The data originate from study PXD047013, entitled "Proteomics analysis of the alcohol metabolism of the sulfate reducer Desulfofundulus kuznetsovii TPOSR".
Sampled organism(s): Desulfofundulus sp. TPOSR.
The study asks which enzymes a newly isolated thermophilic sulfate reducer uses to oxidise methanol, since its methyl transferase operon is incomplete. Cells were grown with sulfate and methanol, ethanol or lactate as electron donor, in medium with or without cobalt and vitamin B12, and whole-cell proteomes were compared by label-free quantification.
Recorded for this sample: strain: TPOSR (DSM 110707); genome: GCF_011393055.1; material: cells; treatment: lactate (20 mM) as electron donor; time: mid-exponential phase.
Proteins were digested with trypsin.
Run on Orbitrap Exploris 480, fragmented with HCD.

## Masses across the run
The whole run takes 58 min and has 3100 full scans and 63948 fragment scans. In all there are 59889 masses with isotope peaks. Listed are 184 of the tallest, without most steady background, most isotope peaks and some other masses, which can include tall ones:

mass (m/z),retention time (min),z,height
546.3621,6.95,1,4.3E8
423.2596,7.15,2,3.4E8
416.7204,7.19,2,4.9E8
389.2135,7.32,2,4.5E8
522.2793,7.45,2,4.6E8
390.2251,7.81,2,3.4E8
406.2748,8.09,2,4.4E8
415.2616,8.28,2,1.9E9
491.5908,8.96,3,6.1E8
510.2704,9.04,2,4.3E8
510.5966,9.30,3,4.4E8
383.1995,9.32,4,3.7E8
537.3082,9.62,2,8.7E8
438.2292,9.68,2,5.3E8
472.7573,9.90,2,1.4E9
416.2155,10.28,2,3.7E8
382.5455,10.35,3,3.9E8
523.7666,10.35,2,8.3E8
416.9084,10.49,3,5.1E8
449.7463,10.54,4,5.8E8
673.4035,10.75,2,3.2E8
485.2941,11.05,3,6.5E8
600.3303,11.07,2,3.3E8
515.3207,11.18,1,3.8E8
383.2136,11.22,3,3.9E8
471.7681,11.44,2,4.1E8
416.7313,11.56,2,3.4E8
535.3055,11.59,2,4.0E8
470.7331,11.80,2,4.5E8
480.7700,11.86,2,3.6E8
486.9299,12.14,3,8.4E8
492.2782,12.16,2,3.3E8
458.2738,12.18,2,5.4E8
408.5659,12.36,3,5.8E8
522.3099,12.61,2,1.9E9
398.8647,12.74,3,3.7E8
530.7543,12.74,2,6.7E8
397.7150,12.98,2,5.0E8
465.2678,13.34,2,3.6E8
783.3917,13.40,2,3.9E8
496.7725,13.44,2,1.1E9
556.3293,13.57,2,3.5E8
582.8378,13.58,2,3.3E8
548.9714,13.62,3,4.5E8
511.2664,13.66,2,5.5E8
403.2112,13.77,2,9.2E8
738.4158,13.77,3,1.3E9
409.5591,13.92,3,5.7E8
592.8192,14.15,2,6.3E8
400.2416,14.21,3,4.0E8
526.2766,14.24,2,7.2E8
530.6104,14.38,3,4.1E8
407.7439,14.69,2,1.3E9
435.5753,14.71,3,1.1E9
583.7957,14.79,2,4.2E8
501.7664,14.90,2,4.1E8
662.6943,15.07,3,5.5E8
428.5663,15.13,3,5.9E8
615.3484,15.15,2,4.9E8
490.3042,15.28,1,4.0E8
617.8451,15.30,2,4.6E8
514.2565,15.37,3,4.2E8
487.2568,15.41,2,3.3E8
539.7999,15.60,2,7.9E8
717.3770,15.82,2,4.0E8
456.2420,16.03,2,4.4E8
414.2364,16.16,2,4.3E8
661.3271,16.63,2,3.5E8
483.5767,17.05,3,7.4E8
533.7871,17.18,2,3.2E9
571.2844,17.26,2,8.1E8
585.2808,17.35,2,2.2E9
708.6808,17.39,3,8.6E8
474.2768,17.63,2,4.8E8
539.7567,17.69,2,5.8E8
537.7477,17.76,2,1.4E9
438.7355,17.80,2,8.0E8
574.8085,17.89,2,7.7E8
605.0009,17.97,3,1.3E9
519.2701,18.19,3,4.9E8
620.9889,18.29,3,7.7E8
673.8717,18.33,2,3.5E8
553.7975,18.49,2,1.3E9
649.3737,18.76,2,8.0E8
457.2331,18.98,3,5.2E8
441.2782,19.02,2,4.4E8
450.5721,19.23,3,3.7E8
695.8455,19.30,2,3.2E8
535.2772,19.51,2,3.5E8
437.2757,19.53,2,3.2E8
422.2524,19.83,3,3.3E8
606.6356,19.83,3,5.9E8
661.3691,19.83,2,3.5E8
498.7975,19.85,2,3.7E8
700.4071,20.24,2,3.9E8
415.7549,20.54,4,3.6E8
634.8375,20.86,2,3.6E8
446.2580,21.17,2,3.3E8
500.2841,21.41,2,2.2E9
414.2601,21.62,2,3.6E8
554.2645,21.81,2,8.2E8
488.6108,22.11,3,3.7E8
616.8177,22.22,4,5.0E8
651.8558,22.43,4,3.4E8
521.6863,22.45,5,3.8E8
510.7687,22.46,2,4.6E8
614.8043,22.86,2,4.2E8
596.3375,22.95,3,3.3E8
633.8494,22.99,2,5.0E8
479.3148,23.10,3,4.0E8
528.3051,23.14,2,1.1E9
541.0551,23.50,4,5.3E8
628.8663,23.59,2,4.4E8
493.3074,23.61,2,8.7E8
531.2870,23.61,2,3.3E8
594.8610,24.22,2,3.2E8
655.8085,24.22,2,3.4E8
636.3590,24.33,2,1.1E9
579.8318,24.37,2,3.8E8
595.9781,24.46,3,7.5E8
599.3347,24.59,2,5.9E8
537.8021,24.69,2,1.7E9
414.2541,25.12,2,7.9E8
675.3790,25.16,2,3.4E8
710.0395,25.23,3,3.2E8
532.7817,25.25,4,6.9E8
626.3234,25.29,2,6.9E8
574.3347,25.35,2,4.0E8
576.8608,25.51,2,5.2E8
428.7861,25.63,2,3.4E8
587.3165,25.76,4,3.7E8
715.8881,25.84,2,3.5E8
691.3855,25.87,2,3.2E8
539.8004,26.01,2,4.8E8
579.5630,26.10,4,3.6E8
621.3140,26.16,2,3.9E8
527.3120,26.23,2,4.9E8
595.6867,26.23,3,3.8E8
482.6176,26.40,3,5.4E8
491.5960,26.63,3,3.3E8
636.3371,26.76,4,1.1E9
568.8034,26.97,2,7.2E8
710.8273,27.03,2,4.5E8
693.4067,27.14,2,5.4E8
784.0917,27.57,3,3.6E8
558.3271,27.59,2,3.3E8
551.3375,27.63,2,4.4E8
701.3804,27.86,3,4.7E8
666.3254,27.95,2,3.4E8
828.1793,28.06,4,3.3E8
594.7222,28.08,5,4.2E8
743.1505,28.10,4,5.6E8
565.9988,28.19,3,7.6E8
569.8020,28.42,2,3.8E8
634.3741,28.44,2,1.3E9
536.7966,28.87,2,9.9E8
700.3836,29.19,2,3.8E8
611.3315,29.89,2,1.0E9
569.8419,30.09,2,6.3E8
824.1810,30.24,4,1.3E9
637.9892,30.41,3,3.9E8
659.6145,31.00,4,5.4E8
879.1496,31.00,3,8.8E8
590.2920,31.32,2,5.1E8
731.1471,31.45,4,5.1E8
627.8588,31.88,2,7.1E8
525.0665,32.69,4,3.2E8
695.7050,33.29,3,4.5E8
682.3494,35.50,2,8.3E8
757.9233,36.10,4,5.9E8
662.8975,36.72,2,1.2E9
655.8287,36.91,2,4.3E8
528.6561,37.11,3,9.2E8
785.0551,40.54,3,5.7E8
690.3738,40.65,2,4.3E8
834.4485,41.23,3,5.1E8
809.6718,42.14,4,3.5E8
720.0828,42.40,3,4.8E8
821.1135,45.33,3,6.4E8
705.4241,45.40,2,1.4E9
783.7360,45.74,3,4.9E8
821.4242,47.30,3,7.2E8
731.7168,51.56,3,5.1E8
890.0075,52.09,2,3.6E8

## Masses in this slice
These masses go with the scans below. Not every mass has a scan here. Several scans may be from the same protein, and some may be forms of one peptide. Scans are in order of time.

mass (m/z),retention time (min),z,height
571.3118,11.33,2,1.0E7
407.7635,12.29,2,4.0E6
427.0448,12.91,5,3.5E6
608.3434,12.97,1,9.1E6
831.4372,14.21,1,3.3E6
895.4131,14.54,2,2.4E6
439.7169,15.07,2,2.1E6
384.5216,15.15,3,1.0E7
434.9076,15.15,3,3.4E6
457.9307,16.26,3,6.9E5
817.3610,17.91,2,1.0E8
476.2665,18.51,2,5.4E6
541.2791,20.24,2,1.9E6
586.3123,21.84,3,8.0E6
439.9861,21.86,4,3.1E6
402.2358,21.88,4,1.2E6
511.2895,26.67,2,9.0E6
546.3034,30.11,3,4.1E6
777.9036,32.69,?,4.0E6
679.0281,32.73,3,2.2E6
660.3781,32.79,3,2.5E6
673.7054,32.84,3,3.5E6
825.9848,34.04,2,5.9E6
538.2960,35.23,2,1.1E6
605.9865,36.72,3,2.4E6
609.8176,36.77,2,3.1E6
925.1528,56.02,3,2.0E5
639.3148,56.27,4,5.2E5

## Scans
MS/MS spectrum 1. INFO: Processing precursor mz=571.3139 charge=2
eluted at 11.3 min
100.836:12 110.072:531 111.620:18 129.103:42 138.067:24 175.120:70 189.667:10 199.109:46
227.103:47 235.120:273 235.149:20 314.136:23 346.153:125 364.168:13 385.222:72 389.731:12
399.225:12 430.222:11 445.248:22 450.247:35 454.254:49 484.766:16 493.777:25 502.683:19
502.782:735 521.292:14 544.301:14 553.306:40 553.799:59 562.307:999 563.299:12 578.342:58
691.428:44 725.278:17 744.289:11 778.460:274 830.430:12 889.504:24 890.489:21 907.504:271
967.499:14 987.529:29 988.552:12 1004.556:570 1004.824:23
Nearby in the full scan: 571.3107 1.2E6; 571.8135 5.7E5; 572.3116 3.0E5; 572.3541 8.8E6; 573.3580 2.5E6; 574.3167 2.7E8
Likeliest peptide: HPESLKQFR, probability 99%
Source protein: CO-methylating acetyl-CoA synthase corrinoid iron-sulfur protein small subunit /acetyl-CoA decarbonylase/synthase delta subunit (SAMN02745219_00977, A0A1M6DMW6, Desulfofundulus thermosubterraneus)
Ions assigned: 562.307 -> p-H2O(2+), 502.782 -> y8(2+), 1004.556 -> y8, 110.072 -> immonium H, 778.460 -> y6, 235.120 -> b2, 907.504 -> y7, 346.153 -> b3-H2O, 175.120 -> y1, 578.342 -> y4, 454.254 -> y7(2+), 227.103 -> internal-PE, 199.109 -> internal-PE-CO, 691.428 -> y5, 450.247 -> y3, 987.529 -> y8-NH3, 493.777 -> y8-H2O(2+), 314.136 -> internal-PES, 445.248 -> y7-H2O(2+), 967.499 -> b8, 389.731 -> y6(2+)

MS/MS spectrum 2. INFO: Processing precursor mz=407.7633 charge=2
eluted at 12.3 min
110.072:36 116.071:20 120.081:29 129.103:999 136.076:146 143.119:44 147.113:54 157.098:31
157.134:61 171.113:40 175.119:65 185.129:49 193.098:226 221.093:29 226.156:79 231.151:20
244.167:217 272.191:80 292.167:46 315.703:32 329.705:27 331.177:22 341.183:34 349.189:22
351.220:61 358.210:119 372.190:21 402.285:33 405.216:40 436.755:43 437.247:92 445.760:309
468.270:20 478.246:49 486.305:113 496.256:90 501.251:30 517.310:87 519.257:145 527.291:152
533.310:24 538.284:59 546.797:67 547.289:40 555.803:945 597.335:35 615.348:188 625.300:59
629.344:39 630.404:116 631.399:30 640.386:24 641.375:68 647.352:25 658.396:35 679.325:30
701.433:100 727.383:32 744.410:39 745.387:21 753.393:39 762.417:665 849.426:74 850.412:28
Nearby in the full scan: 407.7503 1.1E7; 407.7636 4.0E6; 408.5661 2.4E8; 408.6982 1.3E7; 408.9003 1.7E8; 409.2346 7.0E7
Likeliest peptide: IAIDKVR, probability 70%
Source protein: Respiratory nitrate reductase, gamma subunit (SAMN02745219_00878, A0A1M6DAA5, Desulfofundulus thermosubterraneus), if the peptide is right
Ions assigned: 630.404 -> y5, 701.433 -> y6, 517.310 -> y4, 175.119 -> y1, 351.220 -> y6(2+), 157.134 -> a2, 185.129 -> b2, 402.285 -> y3, 315.703 -> y5(2+)
Further peaks fit a co-eluting peptide: LGYKFEKNPK (3+), giving 147.113 -> y1, 171.113 -> b2, 244.167 -> y2, 358.210 -> y3, 486.305 -> y4, 615.348 -> y5, 762.417 -> y6

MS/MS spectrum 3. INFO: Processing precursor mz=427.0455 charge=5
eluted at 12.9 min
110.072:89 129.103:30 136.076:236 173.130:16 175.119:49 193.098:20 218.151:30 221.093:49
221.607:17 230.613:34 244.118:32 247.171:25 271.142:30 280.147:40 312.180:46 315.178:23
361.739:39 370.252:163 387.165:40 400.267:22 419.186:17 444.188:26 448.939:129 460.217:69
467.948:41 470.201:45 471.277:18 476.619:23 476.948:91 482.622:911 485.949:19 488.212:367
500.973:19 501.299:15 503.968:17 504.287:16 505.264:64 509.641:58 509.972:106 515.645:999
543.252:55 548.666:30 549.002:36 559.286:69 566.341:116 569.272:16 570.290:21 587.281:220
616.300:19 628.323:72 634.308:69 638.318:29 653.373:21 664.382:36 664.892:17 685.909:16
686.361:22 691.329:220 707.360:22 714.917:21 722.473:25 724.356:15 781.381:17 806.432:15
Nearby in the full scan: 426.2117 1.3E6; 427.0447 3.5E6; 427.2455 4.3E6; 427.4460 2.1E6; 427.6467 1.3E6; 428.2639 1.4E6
Likeliest peptide: DRDTVVTGRPTGHPVRVLR, probability 99%
Source protein: Probable nitronate monooxygenase (SAMN02745219_01236, A0A1M6EL38, Desulfofundulus thermosubterraneus)
Ions assigned: 515.645 -> y14(3+), 482.622 -> y13(3+), 488.212 -> b4, 587.281 -> b5, 370.252 -> y6(2+), 448.939 -> y12(3+), 566.341 -> y10(2+), 110.072 -> immonium H, 628.323 -> b12(2+), 559.286 -> a5, 460.217 -> a4, 175.119 -> y1, 470.201 -> b4-H2O, 387.165 -> b3, 361.739 -> y6-NH3(2+), 549.002 -> y15(3+) M+1, 548.666 -> y15(3+), 247.171 -> y6(3+), 722.473 -> y6-NH3, 315.178 -> internal-TGR, 714.917 -> y13-NH3(2+), 569.272 -> b5-H2O

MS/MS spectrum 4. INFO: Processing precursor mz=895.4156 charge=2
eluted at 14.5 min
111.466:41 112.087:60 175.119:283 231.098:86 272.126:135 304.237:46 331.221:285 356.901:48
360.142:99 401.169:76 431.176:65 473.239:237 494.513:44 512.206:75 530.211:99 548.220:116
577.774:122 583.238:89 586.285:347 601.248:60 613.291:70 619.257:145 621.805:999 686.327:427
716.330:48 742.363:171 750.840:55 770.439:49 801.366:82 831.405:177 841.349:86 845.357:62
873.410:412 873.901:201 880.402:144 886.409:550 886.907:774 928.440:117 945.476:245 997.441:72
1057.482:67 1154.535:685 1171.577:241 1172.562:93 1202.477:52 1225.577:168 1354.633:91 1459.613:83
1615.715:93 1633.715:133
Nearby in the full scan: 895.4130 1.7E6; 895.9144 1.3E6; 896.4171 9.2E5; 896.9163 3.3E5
Likeliest peptide: STTEEAPEWGNQERR, probability 99%
Source protein: CO-methylating acetyl-CoA synthase corrinoid iron-sulfur protein small subunit /acetyl-CoA decarbonylase/synthase delta subunit (SAMN02745219_00977, A0A1M6DMW6, Desulfofundulus thermosubterraneus)
Ions assigned: 621.805 -> y10(2+), 886.907 -> p-NH3(2+), 1154.535 -> y9-NH3, 886.409 -> p-H2O(2+), 686.327 -> y11(2+), 586.285 -> y9(2+), 331.221 -> y2, 175.119 -> y1, 945.476 -> y7, 1171.577 -> y9, 473.239 -> y7(2+), 742.363 -> y6-NH3, 1225.577 -> y10-NH3, 619.257 -> b6, 272.126 -> b3-H2O, 577.774 -> y9-NH3(2+), 928.440 -> y7-NH3, 548.220 -> b5, 360.142 -> internal-TEE, 530.211 -> b5-H2O, 1615.715 -> b14, 1354.633 -> y11-NH3, 231.098 -> internal-TE, 1459.613 -> b13, 801.366 -> y13(2+), 401.169 -> b4-H2O, 613.291 -> y10-NH3(2+), 1057.482 -> y8-NH3, 431.176 -> internal-TEEA, 845.357 -> b8, 601.248 -> b6-H2O, 112.087 -> immonium R-NH3, 750.840 -> y12(2+), 1202.477 -> b11

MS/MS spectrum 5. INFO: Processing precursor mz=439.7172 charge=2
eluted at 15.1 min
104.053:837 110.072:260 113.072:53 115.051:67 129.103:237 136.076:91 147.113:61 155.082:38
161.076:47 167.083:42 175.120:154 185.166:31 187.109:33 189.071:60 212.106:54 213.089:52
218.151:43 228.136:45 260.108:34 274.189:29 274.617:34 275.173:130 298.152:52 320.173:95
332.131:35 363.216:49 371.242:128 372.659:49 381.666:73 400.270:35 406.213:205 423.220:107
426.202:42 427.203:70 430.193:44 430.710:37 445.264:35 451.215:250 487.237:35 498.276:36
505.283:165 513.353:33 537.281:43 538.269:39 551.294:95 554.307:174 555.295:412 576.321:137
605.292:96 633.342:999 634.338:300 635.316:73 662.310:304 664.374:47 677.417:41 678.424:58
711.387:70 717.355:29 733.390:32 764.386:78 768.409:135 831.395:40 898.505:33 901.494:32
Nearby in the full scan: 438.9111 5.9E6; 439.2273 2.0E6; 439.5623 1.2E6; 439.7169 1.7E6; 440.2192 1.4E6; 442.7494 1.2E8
Likeliest peptide: GGMGAVMGAK, probability 99%
Source protein: Aldehyde ferredoxin oxidoreductase (GFC01_00365, A0A6N7IMD1, Desulfofundulus thermobenzoicus)
Ions assigned: 633.342 -> y7, 104.053 -> immonium M, 129.103 -> y1-H2O, 406.213 -> y4, 505.283 -> y5, 576.321 -> y6, 275.173 -> y3, 764.386 -> y8, 115.051 -> b2, 147.113 -> y1, 228.136 -> internal-GAV, 218.151 -> y2, 430.710 -> p-H2O(2+), 260.108 -> internal-MGA

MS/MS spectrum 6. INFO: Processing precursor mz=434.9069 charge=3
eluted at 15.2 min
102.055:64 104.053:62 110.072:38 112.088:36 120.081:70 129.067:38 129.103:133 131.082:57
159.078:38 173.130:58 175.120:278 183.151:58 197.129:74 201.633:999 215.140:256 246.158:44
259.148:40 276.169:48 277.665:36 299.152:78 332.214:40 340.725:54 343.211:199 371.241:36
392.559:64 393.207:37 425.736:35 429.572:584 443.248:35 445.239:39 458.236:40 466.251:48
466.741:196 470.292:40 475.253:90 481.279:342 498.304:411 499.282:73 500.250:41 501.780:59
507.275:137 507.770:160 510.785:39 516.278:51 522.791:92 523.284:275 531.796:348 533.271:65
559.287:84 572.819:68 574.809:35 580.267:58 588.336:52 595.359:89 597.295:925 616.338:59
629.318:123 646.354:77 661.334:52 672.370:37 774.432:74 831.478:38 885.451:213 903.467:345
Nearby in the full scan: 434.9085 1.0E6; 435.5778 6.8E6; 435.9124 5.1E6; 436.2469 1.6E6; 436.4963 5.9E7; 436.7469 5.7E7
Likeliest peptide: ASLQEKLQETR, probability 99%
Source protein: Peptidase family M23 (SAMN02745219_00569, A0A1M6C278, Desulfofundulus thermosubterraneus)
Ions assigned: 175.120 -> y1, 507.770 -> y8-NH3(2+), 507.275 -> y8-H2O(2+), 629.318 -> y5-NH3, 646.354 -> y5, 572.819 -> y9(2+), 533.271 -> y4, 102.055 -> immonium E, 616.338 -> y10(2+), 131.082 -> a2, 516.278 -> y8(2+), 276.169 -> y2, 159.078 -> b2, 112.088 -> immonium R-NH3, 443.248 -> y7-H2O(2+)

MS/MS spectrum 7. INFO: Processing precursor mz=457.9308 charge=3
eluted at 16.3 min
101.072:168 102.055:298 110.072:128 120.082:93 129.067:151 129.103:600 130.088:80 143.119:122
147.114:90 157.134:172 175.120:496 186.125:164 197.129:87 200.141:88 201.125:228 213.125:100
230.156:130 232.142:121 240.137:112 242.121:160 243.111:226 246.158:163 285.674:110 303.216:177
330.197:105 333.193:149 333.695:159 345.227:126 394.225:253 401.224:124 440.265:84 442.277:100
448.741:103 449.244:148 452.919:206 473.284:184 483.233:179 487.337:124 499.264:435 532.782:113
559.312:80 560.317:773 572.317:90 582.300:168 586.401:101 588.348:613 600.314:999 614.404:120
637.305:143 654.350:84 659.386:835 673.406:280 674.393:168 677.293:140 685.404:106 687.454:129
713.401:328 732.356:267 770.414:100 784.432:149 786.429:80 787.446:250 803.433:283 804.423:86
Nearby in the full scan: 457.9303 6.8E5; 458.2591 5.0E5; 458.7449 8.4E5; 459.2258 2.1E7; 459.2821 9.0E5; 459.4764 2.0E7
Likeliest peptide: RGLGDTLAEGVKR, probability 98%
Source protein: Aldehyde ferredoxin oxidoreductase (GFC01_00365, A0A6N7IMD1, Desulfofundulus thermobenzoicus)
Ions assigned: 600.314 -> b6, 659.386 -> y6, 588.348 -> y5, 175.120 -> y1, 499.264 -> b5, 713.401 -> b7, 102.055 -> immonium E, 303.216 -> y2, 582.300 -> b6-H2O, 784.432 -> b8, 230.156 -> y4(2+), 285.674 -> y5-H2O(2+), 685.404 -> a7, 330.197 -> y6(2+), 442.277 -> y4-NH3, 572.317 -> a6

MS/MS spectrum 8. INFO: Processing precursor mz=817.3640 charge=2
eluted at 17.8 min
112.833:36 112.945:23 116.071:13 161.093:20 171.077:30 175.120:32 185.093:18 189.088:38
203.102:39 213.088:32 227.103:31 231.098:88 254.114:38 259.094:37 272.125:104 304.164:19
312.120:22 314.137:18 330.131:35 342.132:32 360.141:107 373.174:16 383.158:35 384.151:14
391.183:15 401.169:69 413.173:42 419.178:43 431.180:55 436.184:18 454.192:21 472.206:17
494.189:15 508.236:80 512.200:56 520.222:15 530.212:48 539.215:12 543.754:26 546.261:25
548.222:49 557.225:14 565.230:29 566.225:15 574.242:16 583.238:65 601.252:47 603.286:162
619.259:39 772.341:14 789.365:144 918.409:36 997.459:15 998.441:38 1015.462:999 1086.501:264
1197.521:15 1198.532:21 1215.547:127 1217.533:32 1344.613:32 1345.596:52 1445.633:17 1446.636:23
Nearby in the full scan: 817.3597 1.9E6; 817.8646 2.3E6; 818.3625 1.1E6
Compared with scan 4, this peptide measures about 156.10 Da lighter. Shared peaks include that scan's b5, b6 and y1. Shifted by that mass, divided by the ion's charge: scan 4's y7 to 789.365 (y6 here), y9 to 1015.462 (y8 here), y9(2+) to 508.236 (y8(2+) here), y10(2+) to 543.754 (y9(2+) here).
Likeliest peptide: STTEEAPEWGNQER, probability 99%
Source protein: CO-methylating acetyl-CoA synthase corrinoid iron-sulfur protein small subunit /acetyl-CoA decarbonylase/synthase delta subunit (SAMN02745219_00977, A0A1M6DMW6, Desulfofundulus thermosubterraneus)
Ions assigned: 1015.462 -> y8, 1086.501 -> y9, 603.286 -> y5, 789.365 -> y6, 1215.547 -> y10, 360.141 -> internal-TEE, 272.125 -> b3-H2O, 231.098 -> internal-TE, 508.236 -> y8(2+), 401.169 -> b4-H2O, 431.180 -> internal-TEEA, 548.222 -> b5, 530.212 -> b5-H2O, 601.252 -> b6-H2O, 419.178 -> b4, 619.259 -> b6, 203.102 -> internal-TT, 998.441 -> y8-NH3, 189.088 -> b2, 259.094 -> internal-EE, 918.409 -> y7, 330.131 -> internal-EEA, 342.132 -> internal-TEE-H2O, 213.088 -> internal-TE-H2O, 175.120 -> y1, 227.103 -> internal-PE, 171.077 -> b2-H2O, 543.754 -> y9(2+), 546.261 -> y4, 1446.636 -> y12 M+1, 312.120 -> internal-EEA-H2O, 161.093 -> a2, 304.164 -> y2, 185.093 -> internal-TT-H2O, 1445.633 -> y12, 391.183 -> a4, 997.459 -> y8-H2O, 772.341 -> y6-NH3

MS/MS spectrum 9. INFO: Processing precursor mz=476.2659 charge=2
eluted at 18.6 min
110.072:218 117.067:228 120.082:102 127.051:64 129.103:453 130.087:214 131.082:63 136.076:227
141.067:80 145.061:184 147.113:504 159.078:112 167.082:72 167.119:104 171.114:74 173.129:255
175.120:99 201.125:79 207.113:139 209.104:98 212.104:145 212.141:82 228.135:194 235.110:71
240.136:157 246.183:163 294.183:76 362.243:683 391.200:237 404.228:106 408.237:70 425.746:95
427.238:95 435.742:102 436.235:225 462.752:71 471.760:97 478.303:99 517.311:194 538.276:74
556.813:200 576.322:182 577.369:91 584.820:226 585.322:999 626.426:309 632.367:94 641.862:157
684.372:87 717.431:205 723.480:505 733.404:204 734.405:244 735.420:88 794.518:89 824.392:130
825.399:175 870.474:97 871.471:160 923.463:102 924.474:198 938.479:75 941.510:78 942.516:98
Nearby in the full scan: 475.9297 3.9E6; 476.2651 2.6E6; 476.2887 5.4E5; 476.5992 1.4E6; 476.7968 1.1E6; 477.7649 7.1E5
Likeliest peptide: YASIIAGTR, probability 90%
Source protein: Aldehyde ferredoxin oxidoreductase (GFC01_00365, A0A6N7IMD1, Desulfofundulus thermobenzoicus)
Ions assigned: 136.076 -> immonium Y, 717.431 -> y7, 517.311 -> y5, 207.113 -> a2, 404.228 -> y4, 175.120 -> y1, 235.110 -> b2

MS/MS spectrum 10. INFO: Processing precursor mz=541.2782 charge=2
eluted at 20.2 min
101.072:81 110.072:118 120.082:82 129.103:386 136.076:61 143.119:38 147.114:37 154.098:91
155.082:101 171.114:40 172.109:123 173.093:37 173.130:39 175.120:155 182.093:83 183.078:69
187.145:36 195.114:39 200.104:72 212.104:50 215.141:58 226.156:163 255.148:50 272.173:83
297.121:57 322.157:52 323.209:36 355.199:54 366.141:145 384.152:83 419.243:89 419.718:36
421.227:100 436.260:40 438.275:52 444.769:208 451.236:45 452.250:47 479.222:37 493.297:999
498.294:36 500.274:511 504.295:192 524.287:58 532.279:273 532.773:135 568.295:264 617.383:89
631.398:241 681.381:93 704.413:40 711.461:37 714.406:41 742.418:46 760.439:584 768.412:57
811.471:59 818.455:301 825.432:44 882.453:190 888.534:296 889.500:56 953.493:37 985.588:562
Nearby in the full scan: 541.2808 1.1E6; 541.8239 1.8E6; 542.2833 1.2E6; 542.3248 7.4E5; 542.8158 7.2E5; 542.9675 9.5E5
Likeliest peptide: QAGGSLFVM(ox)R, probability 99%
Source protein: CO-methylating acetyl-CoA synthase corrinoid iron-sulfur protein small subunit /acetyl-CoA decarbonylase/synthase delta subunit (SAMN02745219_00977, A0A1M6DMW6, Desulfofundulus thermosubterraneus)
Ions assigned: 818.455 -> y8-CH4SO, 532.279 -> p-H2O(2+), 568.295 -> y4, 504.295 -> y4-CH4SO, 882.453 -> y8, 175.120 -> y1, 532.773 -> p-NH3(2+), 172.109 -> a2, 421.227 -> y3, 681.381 -> y5, 617.383 -> y5-CH4SO, 182.093 -> b2-H2O, 384.152 -> b5-NH3, 120.082 -> immonium F, 101.072 -> a1, 200.104 -> b2, 183.078 -> b2-NH3, 768.412 -> y6, 297.121 -> b4-NH3, 889.500 -> y9-CH4SO, 322.157 -> y2, 825.432 -> y7, 704.413 -> y6-CH4SO, 953.493 -> y9

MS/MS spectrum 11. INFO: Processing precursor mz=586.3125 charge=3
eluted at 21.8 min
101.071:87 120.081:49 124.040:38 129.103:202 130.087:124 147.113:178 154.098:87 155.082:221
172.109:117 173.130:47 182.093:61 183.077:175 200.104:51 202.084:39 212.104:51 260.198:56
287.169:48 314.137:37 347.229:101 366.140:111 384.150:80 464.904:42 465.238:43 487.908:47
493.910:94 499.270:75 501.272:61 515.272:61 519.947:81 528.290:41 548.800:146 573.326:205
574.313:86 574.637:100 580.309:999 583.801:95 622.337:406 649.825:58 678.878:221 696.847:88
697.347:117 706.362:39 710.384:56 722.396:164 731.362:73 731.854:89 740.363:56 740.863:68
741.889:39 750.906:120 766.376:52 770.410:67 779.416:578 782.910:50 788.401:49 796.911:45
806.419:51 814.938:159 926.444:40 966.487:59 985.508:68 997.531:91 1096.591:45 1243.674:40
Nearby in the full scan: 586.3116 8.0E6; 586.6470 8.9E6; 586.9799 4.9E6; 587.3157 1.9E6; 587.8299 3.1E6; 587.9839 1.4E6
Relative to scan 10, the neutral mass is about 675.37 Da heavier. The peaks in common include scan 10's b2. Moved by the same mass: that scan's y2 to 997.531 (y8 here), y3 to 1096.591 (y9 here), y4 to 1243.674 (y10 here).
Likeliest peptide: QAGGSLFVMRHPESLK, probability 99%
Source protein: CO-methylating acetyl-CoA synthase corrinoid iron-sulfur protein small subunit /acetyl-CoA decarbonylase/synthase delta subunit (SAMN02745219_00977, A0A1M6DMW6, Desulfofundulus thermosubterraneus)
Ions assigned: 580.309 -> p-H2O(3+), 779.416 -> y14(2+), 622.337 -> y10(2+), 678.878 -> y11(2+), 573.326 -> y5, 129.103 -> y1-H2O, 147.113 -> y1, 183.077 -> b2-NH3, 722.396 -> y12(2+), 814.938 -> y15(2+), 548.800 -> y9(2+), 130.087 -> y1-NH3, 750.906 -> y13(2+), 697.347 -> b13-NH3(2+), 172.109 -> a2, 347.229 -> y3, 583.801 -> b11-H2O(2+), 997.531 -> y8, 696.847 -> b13-H2O(2+), 101.071 -> a1, 519.947 -> y14(3+), 384.150 -> b5-NH3, 499.270 -> y8(2+), 740.863 -> b14-NH3(2+), 770.410 -> y14-H2O(2+), 182.093 -> b2-H2O, 515.272 -> b10-H2O(2+), 260.198 -> y2, 740.363 -> b14-H2O(2+), 710.384 -> y6, 806.419 -> y15-NH3(2+), 200.104 -> b2, 120.081 -> immonium F, 287.169 -> y5(2+), 796.911 -> b15-H2O(2+), 1096.591 -> y9, 1243.674 -> y10, 202.084 -> internal-GGS, 314.137 -> internal-PES

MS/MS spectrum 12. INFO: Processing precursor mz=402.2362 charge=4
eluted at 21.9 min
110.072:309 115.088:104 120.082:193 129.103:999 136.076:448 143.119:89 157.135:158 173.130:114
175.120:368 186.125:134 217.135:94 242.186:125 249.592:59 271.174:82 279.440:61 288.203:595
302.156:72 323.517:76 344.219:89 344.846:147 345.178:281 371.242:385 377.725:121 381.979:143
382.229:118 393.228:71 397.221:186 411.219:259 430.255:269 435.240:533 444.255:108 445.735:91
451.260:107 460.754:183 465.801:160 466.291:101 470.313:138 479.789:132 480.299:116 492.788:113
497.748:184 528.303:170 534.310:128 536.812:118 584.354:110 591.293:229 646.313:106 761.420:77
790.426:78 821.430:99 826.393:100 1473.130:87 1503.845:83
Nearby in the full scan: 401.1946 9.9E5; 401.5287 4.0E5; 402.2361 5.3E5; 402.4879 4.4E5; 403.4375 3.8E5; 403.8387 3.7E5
Likeliest peptide: KLTSKPFGVNVM(ox)LR, probability 99%
Source protein: Probable nitronate monooxygenase (SAMN02745219_01236, A0A1M6EL38, Desulfofundulus thermosubterraneus)
Ions assigned: 288.203 -> y2, 435.240 -> y3, 371.242 -> y3-CH4SO, 175.120 -> y1, 430.255 -> b8(2+), 120.082 -> immonium F, 528.303 -> b10-NH3(2+), 470.313 -> y4-CH4SO, 479.789 -> b9(2+), 534.310 -> y4, 242.186 -> b2, 536.812 -> b10(2+), 584.354 -> y5-CH4SO, 271.174 -> y2-NH3, 393.228 -> b7-NH3(2+)

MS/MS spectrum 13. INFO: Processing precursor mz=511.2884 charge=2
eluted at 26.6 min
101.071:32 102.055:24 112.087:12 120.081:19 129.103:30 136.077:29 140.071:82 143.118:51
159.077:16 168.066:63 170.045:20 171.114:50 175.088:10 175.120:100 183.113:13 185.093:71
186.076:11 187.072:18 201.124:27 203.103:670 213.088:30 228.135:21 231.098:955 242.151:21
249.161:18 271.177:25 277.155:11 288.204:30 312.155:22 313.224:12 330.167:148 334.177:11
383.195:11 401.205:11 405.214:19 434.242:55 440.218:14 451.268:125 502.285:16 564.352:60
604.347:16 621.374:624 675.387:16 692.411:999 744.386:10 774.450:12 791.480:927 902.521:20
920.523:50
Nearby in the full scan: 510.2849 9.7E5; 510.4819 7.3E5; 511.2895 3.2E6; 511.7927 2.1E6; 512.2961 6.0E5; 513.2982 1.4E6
Likeliest peptide: TEVAGIYLR, probability 99%
Source protein: Respiratory nitrate reductase, gamma subunit (SAMN02745219_00878, A0A1M6DAA5, Desulfofundulus thermosubterraneus)
Ions assigned: 692.411 -> y6, 231.098 -> b2, 791.480 -> y7, 203.103 -> a2, 621.374 -> y5, 330.167 -> b3, 451.268 -> y3, 175.120 -> y1, 564.352 -> y4, 434.242 -> y3-NH3, 143.118 -> internal-VA-CO, 171.114 -> internal-VA, 920.523 -> y8, 288.204 -> y2, 213.088 -> b2-H2O, 136.077 -> immonium Y, 271.177 -> y2-NH3, 102.055 -> immonium E, 312.155 -> b3-H2O, 228.135 -> internal-VAG, 242.151 -> internal-AGI, 902.521 -> y8-H2O, 405.214 -> internal-AGIY, 249.161 -> internal-IY-CO, 502.285 -> p-H2O(2+), 604.347 -> y5-NH3, 675.387 -> y6-NH3, 440.218 -> b5-H2O, 112.087 -> immonium R-NH3, 774.450 -> y7-NH3, 277.155 -> internal-IY, 401.205 -> b4, 334.177 -> internal-GIY, 383.195 -> b4-H2O

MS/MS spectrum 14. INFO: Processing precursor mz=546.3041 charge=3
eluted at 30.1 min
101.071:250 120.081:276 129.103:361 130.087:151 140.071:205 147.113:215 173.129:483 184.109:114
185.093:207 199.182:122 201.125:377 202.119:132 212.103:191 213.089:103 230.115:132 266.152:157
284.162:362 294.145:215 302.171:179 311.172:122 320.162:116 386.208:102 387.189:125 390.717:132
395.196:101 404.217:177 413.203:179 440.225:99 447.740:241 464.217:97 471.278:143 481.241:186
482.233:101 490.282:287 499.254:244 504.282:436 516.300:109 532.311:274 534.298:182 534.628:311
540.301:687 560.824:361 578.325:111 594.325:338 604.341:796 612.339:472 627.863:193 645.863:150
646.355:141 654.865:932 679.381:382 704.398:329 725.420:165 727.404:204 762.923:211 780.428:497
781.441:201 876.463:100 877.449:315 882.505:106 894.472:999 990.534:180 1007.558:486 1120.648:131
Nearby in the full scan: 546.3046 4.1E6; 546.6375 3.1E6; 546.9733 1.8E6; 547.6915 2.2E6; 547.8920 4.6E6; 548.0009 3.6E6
Likeliest peptide: QTVTSLLNTFKQEK, probability 99%
Source protein: Helix-turn-helix domain-containing protein (GFC01_11320, A0A6N7ITQ0, Desulfofundulus thermobenzoicus)
Ions assigned: 894.472 -> y7, 654.865 -> y11(2+), 604.341 -> y10(2+), 540.301 -> p-H2O(3+), 780.428 -> y6, 1007.558 -> y8, 173.129 -> internal-TV-CO, 612.339 -> b6-H2O, 504.282 -> y8(2+), 679.381 -> y5, 201.125 -> internal-TV, 284.162 -> internal-TVT-H2O, 129.103 -> y1-H2O, 560.824 -> y9(2+), 704.398 -> y12(2+), 877.449 -> y7-NH3, 120.081 -> immonium F, 532.311 -> y4, 101.071 -> a1, 499.254 -> b5-H2O, 447.740 -> y7(2+), 147.113 -> y1, 212.103 -> b2-H2O, 990.534 -> y8-NH3, 302.171 -> internal-TVT, 413.203 -> b4-NH3, 404.217 -> y3, 725.420 -> b7-H2O, 130.087 -> y1-NH3, 645.863 -> y11-H2O(2+), 646.355 -> y11-NH3(2+), 390.717 -> y6(2+), 202.119 -> a2, 230.115 -> b2, 1120.648 -> y9, 387.189 -> y3-NH3, 311.172 -> b3-H2O, 213.089 -> b2-NH3, 386.208 -> y3-H2O, 876.463 -> y7-H2O

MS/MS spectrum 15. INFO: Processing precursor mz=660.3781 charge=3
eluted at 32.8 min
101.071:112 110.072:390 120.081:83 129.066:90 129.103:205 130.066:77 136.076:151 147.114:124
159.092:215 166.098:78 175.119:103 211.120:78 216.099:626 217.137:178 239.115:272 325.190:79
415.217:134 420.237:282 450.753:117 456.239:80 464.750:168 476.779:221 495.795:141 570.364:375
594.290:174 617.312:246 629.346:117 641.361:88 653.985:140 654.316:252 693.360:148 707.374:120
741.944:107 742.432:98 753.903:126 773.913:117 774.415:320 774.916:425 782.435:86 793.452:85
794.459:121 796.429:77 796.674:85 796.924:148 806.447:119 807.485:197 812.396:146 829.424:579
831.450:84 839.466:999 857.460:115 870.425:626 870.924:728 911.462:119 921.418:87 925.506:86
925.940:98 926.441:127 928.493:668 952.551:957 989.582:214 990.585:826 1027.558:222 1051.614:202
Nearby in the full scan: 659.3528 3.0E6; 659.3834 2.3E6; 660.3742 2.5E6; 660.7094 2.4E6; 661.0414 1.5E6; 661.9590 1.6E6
Likeliest peptide: WTNKVAEVVLGT(-h2o)EPNIVK, probability 55%; or WTNKVAEVVLGTE(-h2o)PNIVK, probability 30%
Source protein: CO-methylating acetyl-CoA synthase corrinoid iron-sulfur protein small subunit /acetyl-CoA decarbonylase/synthase delta subunit (SAMN02745219_00977, A0A1M6DMW6, Desulfofundulus thermosubterraneus)
Ions assigned, assuming the first: 839.466 -> y8, 952.551 -> y9, 928.493 -> b8, 829.424 -> b7, 570.364 -> y5, 420.237 -> y8(2+), 1027.558 -> b9, 476.779 -> y9(2+), 159.092 -> immonium W, 129.103 -> y1-H2O, 1051.614 -> y10, 464.750 -> b8(2+), 812.396 -> b7-NH3, 415.217 -> b7(2+), 753.903 -> b14(2+), 147.114 -> y1, 911.462 -> b8-NH3, 629.346 -> b5, 456.239 -> b8-NH3(2+), 325.190 -> internal-PNI

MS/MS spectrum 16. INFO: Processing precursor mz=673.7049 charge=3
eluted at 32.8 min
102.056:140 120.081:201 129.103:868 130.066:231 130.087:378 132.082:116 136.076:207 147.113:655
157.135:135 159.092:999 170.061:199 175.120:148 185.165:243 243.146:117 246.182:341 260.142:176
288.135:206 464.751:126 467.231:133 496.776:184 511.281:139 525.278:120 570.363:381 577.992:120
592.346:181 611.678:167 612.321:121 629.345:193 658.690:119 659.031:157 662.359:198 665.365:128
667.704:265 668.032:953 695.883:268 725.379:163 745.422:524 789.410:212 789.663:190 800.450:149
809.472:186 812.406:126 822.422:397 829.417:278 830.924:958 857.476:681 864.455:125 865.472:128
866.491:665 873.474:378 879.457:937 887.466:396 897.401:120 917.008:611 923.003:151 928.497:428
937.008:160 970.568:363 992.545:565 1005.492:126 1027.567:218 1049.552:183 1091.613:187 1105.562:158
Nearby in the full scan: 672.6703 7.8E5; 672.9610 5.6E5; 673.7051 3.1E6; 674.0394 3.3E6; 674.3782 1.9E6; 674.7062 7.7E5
Likeliest peptide: WTNKVAEVVLGTEPNIVK with a sodium ion in place of a proton (+21.982 Da) (unlocalised), probability 90%
Source protein: CO-methylating acetyl-CoA synthase corrinoid iron-sulfur protein small subunit /acetyl-CoA decarbonylase/synthase delta subunit (SAMN02745219_00977, A0A1M6DMW6, Desulfofundulus thermosubterraneus)
Ions assigned: 159.092 -> immonium W, 830.924 -> b15(2+), 668.032 -> p-NH3(3+), 879.457 -> y8, 129.103 -> y1-H2O, 857.476 -> y16-H2O(2+), 866.491 -> y16(2+), 147.113 -> y1, 917.008 -> y17(2+), 992.545 -> y9, 745.422 -> y14(2+), 928.497 -> b8, 887.466 -> b16(2+), 570.363 -> y5, 130.087 -> y1-NH3, 246.182 -> y2, 829.417 -> b7, 695.883 -> y13(2+), 667.704 -> p-H2O(3+), 1027.567 -> b9, 288.135 -> b2, 629.345 -> b5, 1091.613 -> y10, 809.472 -> y15(2+), 496.776 -> y9(2+), 260.142 -> a2, 611.678 -> y17(3+), 725.379 -> b13(2+), 937.008 -> b17(2+), 800.450 -> y15-H2O(2+), 102.056 -> immonium E, 464.751 -> b8(2+), 812.406 -> b7-NH3, 612.321 -> b5-NH3, 577.992 -> y16(3+), 243.146 -> internal-NK

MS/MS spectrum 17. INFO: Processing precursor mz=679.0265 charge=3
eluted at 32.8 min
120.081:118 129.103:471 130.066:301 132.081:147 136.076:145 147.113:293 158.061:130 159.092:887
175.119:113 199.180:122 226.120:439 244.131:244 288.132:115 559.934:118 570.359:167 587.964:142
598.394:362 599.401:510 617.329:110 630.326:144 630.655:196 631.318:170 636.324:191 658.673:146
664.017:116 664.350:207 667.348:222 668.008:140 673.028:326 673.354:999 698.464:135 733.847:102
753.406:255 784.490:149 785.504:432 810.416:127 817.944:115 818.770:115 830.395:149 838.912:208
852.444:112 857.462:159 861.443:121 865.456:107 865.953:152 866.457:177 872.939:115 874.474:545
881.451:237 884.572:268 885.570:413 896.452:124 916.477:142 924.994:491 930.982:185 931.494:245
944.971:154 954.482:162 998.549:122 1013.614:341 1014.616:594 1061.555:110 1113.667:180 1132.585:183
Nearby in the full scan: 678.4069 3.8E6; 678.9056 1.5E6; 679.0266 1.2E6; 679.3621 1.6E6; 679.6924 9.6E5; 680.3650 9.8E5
Likeliest peptide: not identified

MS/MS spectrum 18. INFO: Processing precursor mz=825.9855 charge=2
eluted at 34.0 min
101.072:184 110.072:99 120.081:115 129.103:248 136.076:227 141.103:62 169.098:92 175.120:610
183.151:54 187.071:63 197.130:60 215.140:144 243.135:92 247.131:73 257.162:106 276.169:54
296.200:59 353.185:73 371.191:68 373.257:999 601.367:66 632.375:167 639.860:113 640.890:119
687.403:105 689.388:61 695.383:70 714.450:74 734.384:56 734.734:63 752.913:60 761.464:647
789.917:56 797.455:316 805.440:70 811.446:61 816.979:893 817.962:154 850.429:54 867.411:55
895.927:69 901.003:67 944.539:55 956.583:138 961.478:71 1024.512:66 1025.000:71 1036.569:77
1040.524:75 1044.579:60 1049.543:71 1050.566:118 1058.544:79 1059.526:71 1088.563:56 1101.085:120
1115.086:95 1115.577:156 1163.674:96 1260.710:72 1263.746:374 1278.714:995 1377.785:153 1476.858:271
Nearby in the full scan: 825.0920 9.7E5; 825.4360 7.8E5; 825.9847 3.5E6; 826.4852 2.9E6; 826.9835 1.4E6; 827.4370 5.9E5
Likeliest peptide: no confident match

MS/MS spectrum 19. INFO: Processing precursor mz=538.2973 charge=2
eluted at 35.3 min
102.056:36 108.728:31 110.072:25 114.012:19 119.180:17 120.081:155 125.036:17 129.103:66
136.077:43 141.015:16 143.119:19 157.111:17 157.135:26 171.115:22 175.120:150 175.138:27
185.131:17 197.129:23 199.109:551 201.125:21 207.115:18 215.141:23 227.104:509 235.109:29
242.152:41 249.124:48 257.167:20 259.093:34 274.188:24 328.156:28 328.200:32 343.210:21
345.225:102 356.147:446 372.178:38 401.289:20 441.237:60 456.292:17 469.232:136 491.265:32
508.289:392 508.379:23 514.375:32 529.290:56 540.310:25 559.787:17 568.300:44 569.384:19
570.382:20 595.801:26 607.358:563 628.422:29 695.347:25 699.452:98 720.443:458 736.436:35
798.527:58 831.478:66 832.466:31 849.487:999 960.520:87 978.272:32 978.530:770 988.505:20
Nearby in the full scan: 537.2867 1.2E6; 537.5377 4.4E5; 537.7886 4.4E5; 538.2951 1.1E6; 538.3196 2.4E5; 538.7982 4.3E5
Likeliest peptide: EEPLVYAVR, probability 99%
Source protein: NADH-quinone oxidoreductase subunit L (SAMN02745219_02987, A0A1M6KW67, Desulfofundulus thermosubterraneus)
Ions assigned: 607.358 -> y5, 720.443 -> y6, 356.147 -> b3, 508.289 -> y4, 175.120 -> y1, 469.232 -> b4, 345.225 -> y3, 441.237 -> a4, 529.290 -> p-H2O(2+), 568.300 -> b5, 136.077 -> immonium Y, 102.056 -> a1, 259.093 -> b2, 328.200 -> y3-NH3, 491.265 -> y4-NH3, 274.188 -> y2, 157.111 -> y1-H2O

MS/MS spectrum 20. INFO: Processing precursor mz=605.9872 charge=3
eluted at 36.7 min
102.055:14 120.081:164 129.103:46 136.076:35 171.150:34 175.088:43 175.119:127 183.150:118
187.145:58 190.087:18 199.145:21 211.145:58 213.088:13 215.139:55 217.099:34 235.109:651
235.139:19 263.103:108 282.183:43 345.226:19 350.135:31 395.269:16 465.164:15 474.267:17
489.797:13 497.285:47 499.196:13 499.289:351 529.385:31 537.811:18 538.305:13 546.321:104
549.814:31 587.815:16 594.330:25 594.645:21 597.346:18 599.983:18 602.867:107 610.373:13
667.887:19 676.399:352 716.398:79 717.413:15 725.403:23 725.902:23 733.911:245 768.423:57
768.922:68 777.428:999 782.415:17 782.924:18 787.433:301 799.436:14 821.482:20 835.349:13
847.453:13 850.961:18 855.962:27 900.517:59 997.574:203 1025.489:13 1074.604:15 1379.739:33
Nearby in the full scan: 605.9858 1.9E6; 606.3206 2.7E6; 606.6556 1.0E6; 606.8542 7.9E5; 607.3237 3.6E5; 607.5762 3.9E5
Likeliest peptide: DFSDFINRYELLKR, probability 99%
Source protein: Peptidase family M23 (SAMN02745219_00569, A0A1M6C278, Desulfofundulus thermosubterraneus)
Ions assigned: 777.428 -> y12(2+), 235.109 -> a2, 676.399 -> y10(2+), 733.911 -> y11(2+), 120.081 -> immonium F, 175.119 -> y1, 263.103 -> b2, 602.867 -> y9(2+), 546.321 -> y8(2+), 768.922 -> y12-NH3(2+), 768.423 -> y12-H2O(2+), 136.076 -> immonium Y, 350.135 -> b3, 529.385 -> y4, 725.902 -> y11-NH3(2+) M+1, 725.403 -> y11-NH3(2+), 667.887 -> y10-NH3(2+), 537.811 -> y8-NH3(2+), 599.983 -> p-H2O(3+), 850.961 -> y13(2+), 1074.604 -> y8-NH3, 465.164 -> b4, 102.055 -> immonium E

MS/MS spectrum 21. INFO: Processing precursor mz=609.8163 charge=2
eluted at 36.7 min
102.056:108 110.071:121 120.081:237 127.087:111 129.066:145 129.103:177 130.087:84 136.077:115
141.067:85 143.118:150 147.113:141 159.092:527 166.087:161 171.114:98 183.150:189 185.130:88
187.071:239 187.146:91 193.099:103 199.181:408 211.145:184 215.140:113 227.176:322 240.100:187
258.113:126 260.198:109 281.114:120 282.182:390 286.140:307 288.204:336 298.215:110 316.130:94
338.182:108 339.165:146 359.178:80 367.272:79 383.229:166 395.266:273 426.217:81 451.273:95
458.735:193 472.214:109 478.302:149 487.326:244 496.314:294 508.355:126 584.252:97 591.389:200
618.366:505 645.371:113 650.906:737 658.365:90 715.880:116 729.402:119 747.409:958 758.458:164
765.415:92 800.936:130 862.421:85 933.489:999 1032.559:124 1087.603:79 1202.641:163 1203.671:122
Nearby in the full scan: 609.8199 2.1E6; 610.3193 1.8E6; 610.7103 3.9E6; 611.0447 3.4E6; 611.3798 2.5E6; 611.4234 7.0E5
Likeliest peptide: ADVWEMGGLIK, probability 99%
Source protein: NADH-quinone oxidoreductase subunit L (SAMN02745219_02987, A0A1M6KW67, Desulfofundulus thermosubterraneus)
Ions assigned: 933.489 -> y8, 747.409 -> y7, 159.092 -> immonium W, 618.366 -> y6, 286.140 -> b3, 487.326 -> y5, 187.071 -> b2, 458.735 -> y8-NH3(2+), 129.103 -> y1-H2O, 147.113 -> y1, 1032.559 -> y9, 729.402 -> y7-H2O, 260.198 -> y2, 102.056 -> immonium E, 130.087 -> y1-NH3, 359.178 -> internal-MGGL
Further peaks fit a co-eluting peptide: LLAVDLDDTLLDKNLR (3+), giving 227.176 -> b2, 288.204 -> y2, 298.215 -> b3, 645.371 -> y5, 758.458 -> y6, 1202.641 -> y10

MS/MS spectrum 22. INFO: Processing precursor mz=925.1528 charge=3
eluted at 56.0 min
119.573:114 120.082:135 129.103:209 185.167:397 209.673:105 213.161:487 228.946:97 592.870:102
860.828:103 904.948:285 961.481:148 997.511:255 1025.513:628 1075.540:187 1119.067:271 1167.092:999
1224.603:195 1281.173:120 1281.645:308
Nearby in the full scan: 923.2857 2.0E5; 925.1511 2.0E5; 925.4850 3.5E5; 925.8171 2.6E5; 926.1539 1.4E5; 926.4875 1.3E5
Likeliest peptide: IVIDPSVGALGYGIEYAYSIMERTR, probability 90%
Source protein: a variant or close relative of CO-methylating acetyl-CoA synthase corrinoid iron-sulfur protein small subunit /acetyl-CoA decarbonylase/synthase delta subunit (SAMN02745219_00977, A0A1M6DMW6, Desulfofundulus thermosubterraneus)
Ions assigned: 1167.092 -> y21(2+), 1025.513 -> y18(2+), 213.161 -> b2, 185.167 -> a2, 904.948 -> y15(2+), 1224.603 -> y22(2+), 961.481 -> y16(2+)

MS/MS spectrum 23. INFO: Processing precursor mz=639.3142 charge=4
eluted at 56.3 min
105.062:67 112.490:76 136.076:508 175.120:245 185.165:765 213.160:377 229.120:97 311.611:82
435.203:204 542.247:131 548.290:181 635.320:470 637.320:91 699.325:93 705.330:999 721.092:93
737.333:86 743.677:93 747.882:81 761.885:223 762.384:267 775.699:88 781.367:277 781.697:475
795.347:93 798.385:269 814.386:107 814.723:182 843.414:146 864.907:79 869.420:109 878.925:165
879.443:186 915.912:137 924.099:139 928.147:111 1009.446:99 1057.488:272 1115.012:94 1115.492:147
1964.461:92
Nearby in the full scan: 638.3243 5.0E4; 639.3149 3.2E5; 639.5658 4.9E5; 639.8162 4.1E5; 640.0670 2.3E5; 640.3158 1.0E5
Relative to scan 22, the neutral mass is about 219.21 Da lighter. Shared peaks include scan 22's b2. Shifted by that mass, divided by the ion's charge: that scan's y15(2+) to 795.347 (y13(2+) here), y18(2+) to 915.912 (y16(2+) here), y21(2+) to 1057.488 (y19(2+) here), y22(2+) to 1115.012 (y20(2+) here).
Likeliest peptide: IVIDPSVGALGYGIEYAYSIMER with a calcium ion in place of two protons (+37.947 Da); the site is not settled, probability 90%
Source protein: a variant or close relative of CO-methylating acetyl-CoA synthase corrinoid iron-sulfur protein small subunit /acetyl-CoA decarbonylase/synthase delta subunit (SAMN02745219_00977, A0A1M6DMW6, Desulfofundulus thermosubterraneus)
Ions assigned: 185.165 -> a2, 136.076 -> immonium Y, 635.320 -> y5, 213.160 -> b2, 781.367 -> y6-NH3, 1057.488 -> y19(2+), 798.385 -> y6, 175.120 -> y1, 435.203 -> y3, 548.290 -> y4, 915.912 -> y16(2+), 869.420 -> y7, 229.120 -> internal-ID, 1115.012 -> y20(2+), 795.347 -> y13(2+)

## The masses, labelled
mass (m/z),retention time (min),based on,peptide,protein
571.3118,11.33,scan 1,HPESLKQFR,CO-methylating acetyl-CoA synthase corrinoid iron-sulfur protein small subunit /acetyl-CoA decarbonylase/synthase delta subunit (A0A1M6DMW6)
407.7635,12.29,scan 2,IAIDKVR (uncertain),"Respiratory nitrate reductase, gamma subunit (A0A1M6DAA5), if the peptide is right"
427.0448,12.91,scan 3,DRDTVVTGRPTGHPVRVLR,Probable nitronate monooxygenase (A0A1M6EL38)
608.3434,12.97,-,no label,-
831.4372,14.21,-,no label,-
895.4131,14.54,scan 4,STTEEAPEWGNQERR,CO-methylating acetyl-CoA synthase corrinoid iron-sulfur protein small subunit /acetyl-CoA decarbonylase/synthase delta subunit (A0A1M6DMW6)
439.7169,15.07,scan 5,GGMGAVMGAK,Aldehyde ferredoxin oxidoreductase (A0A6N7IMD1)
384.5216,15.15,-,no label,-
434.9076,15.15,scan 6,ASLQEKLQETR,Peptidase family M23 (A0A1M6C278)
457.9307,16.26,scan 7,RGLGDTLAEGVKR,Aldehyde ferredoxin oxidoreductase (A0A6N7IMD1)
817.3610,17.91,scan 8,STTEEAPEWGNQER,CO-methylating acetyl-CoA synthase corrinoid iron-sulfur protein small subunit /acetyl-CoA decarbonylase/synthase delta subunit (A0A1M6DMW6)
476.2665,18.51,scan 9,YASIIAGTR,Aldehyde ferredoxin oxidoreductase (A0A6N7IMD1)
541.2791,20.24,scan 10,QAGGSLFVM(ox)R,CO-methylating acetyl-CoA synthase corrinoid iron-sulfur protein small subunit /acetyl-CoA decarbonylase/synthase delta subunit (A0A1M6DMW6)
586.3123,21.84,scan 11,QAGGSLFVMRHPESLK,CO-methylating acetyl-CoA synthase corrinoid iron-sulfur protein small subunit /acetyl-CoA decarbonylase/synthase delta subunit (A0A1M6DMW6)
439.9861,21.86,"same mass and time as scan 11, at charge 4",QAGGSLFVMRHPESLK,CO-methylating acetyl-CoA synthase corrinoid iron-sulfur protein small subunit /acetyl-CoA decarbonylase/synthase delta subunit (A0A1M6DMW6)
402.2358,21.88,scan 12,KLTSKPFGVNVM(ox)LR,Probable nitronate monooxygenase (A0A1M6EL38)
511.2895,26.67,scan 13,TEVAGIYLR,"Respiratory nitrate reductase, gamma subunit (A0A1M6DAA5)"
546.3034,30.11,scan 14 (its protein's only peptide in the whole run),QTVTSLLNTFKQEK,Helix-turn-helix domain-containing protein (A0A6N7ITQ0) (rests on one peptide)
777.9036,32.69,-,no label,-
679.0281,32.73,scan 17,no label,-
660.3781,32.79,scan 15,WTNKVAEVVLGT(-h2o)EPNIVK (site uncertain),CO-methylating acetyl-CoA synthase corrinoid iron-sulfur protein small subunit /acetyl-CoA decarbonylase/synthase delta subunit (A0A1M6DMW6)
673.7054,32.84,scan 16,"WTNKVAEVVLGTEPNIVK plus a sodium ion in place of a proton (+21.982 Da), site not determined",CO-methylating acetyl-CoA synthase corrinoid iron-sulfur protein small subunit /acetyl-CoA decarbonylase/synthase delta subunit (A0A1M6DMW6)
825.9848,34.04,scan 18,no label,-
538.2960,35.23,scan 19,EEPLVYAVR,NADH-quinone oxidoreductase subunit L (A0A1M6KW67)
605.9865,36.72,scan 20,DFSDFINRYELLKR,Peptidase family M23 (A0A1M6C278)
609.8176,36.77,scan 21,ADVWEMGGLIK,NADH-quinone oxidoreductase subunit L (A0A1M6KW67)
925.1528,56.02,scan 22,IVIDPSVGALGYGIEYAYSIMERTR,a variant or close relative of CO-methylating acetyl-CoA synthase corrinoid iron-sulfur protein small subunit /acetyl-CoA decarbonylase/synthase delta subunit (A0A1M6DMW6)
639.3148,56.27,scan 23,"IVIDPSVGALGYGIEYAYSIMER and a calcium ion in place of two protons (+37.947 Da), position not fixed by the fragments",a variant or close relative of CO-methylating acetyl-CoA synthase corrinoid iron-sulfur protein small subunit /acetyl-CoA decarbonylase/synthase delta subunit (A0A1M6DMW6)

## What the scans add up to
- Scans 1, 4, 8, 10, 11, 15, 16, 22 and 23: 8 peptides of CO-methylating acetyl-CoA synthase corrinoid iron-sulfur protein small subunit /acetyl-CoA decarbonylase/synthase delta subunit (SAMN02745219_00977, A0A1M6DMW6, Desulfofundulus thermosubterraneus) or of its close relatives.
- Scans 3 and 12: 2 peptides of Probable nitronate monooxygenase (SAMN02745219_01236, A0A1M6EL38, Desulfofundulus thermosubterraneus). These scans cover residues 41-54 and 196-214 of its 297 residues.
- Scans 5, 7 and 9: 3 peptides of Aldehyde ferredoxin oxidoreductase (GFC01_00365, A0A6N7IMD1, Desulfofundulus thermobenzoicus). These scans cover residues 176-184, 189-198 and 399-411 of its 610 residues.
- Scans 6 and 20: 2 peptides of Peptidase family M23 (SAMN02745219_00569, A0A1M6C278, Desulfofundulus thermosubterraneus). These scans cover residues 28-38 and 135-148 of its 377 residues.
- Scans 19 and 21: 2 peptides of NADH-quinone oxidoreductase subunit L (SAMN02745219_02987, A0A1M6KW67, Desulfofundulus thermosubterraneus). These scans cover residues 64-72 and 367-377 of its 639 residues.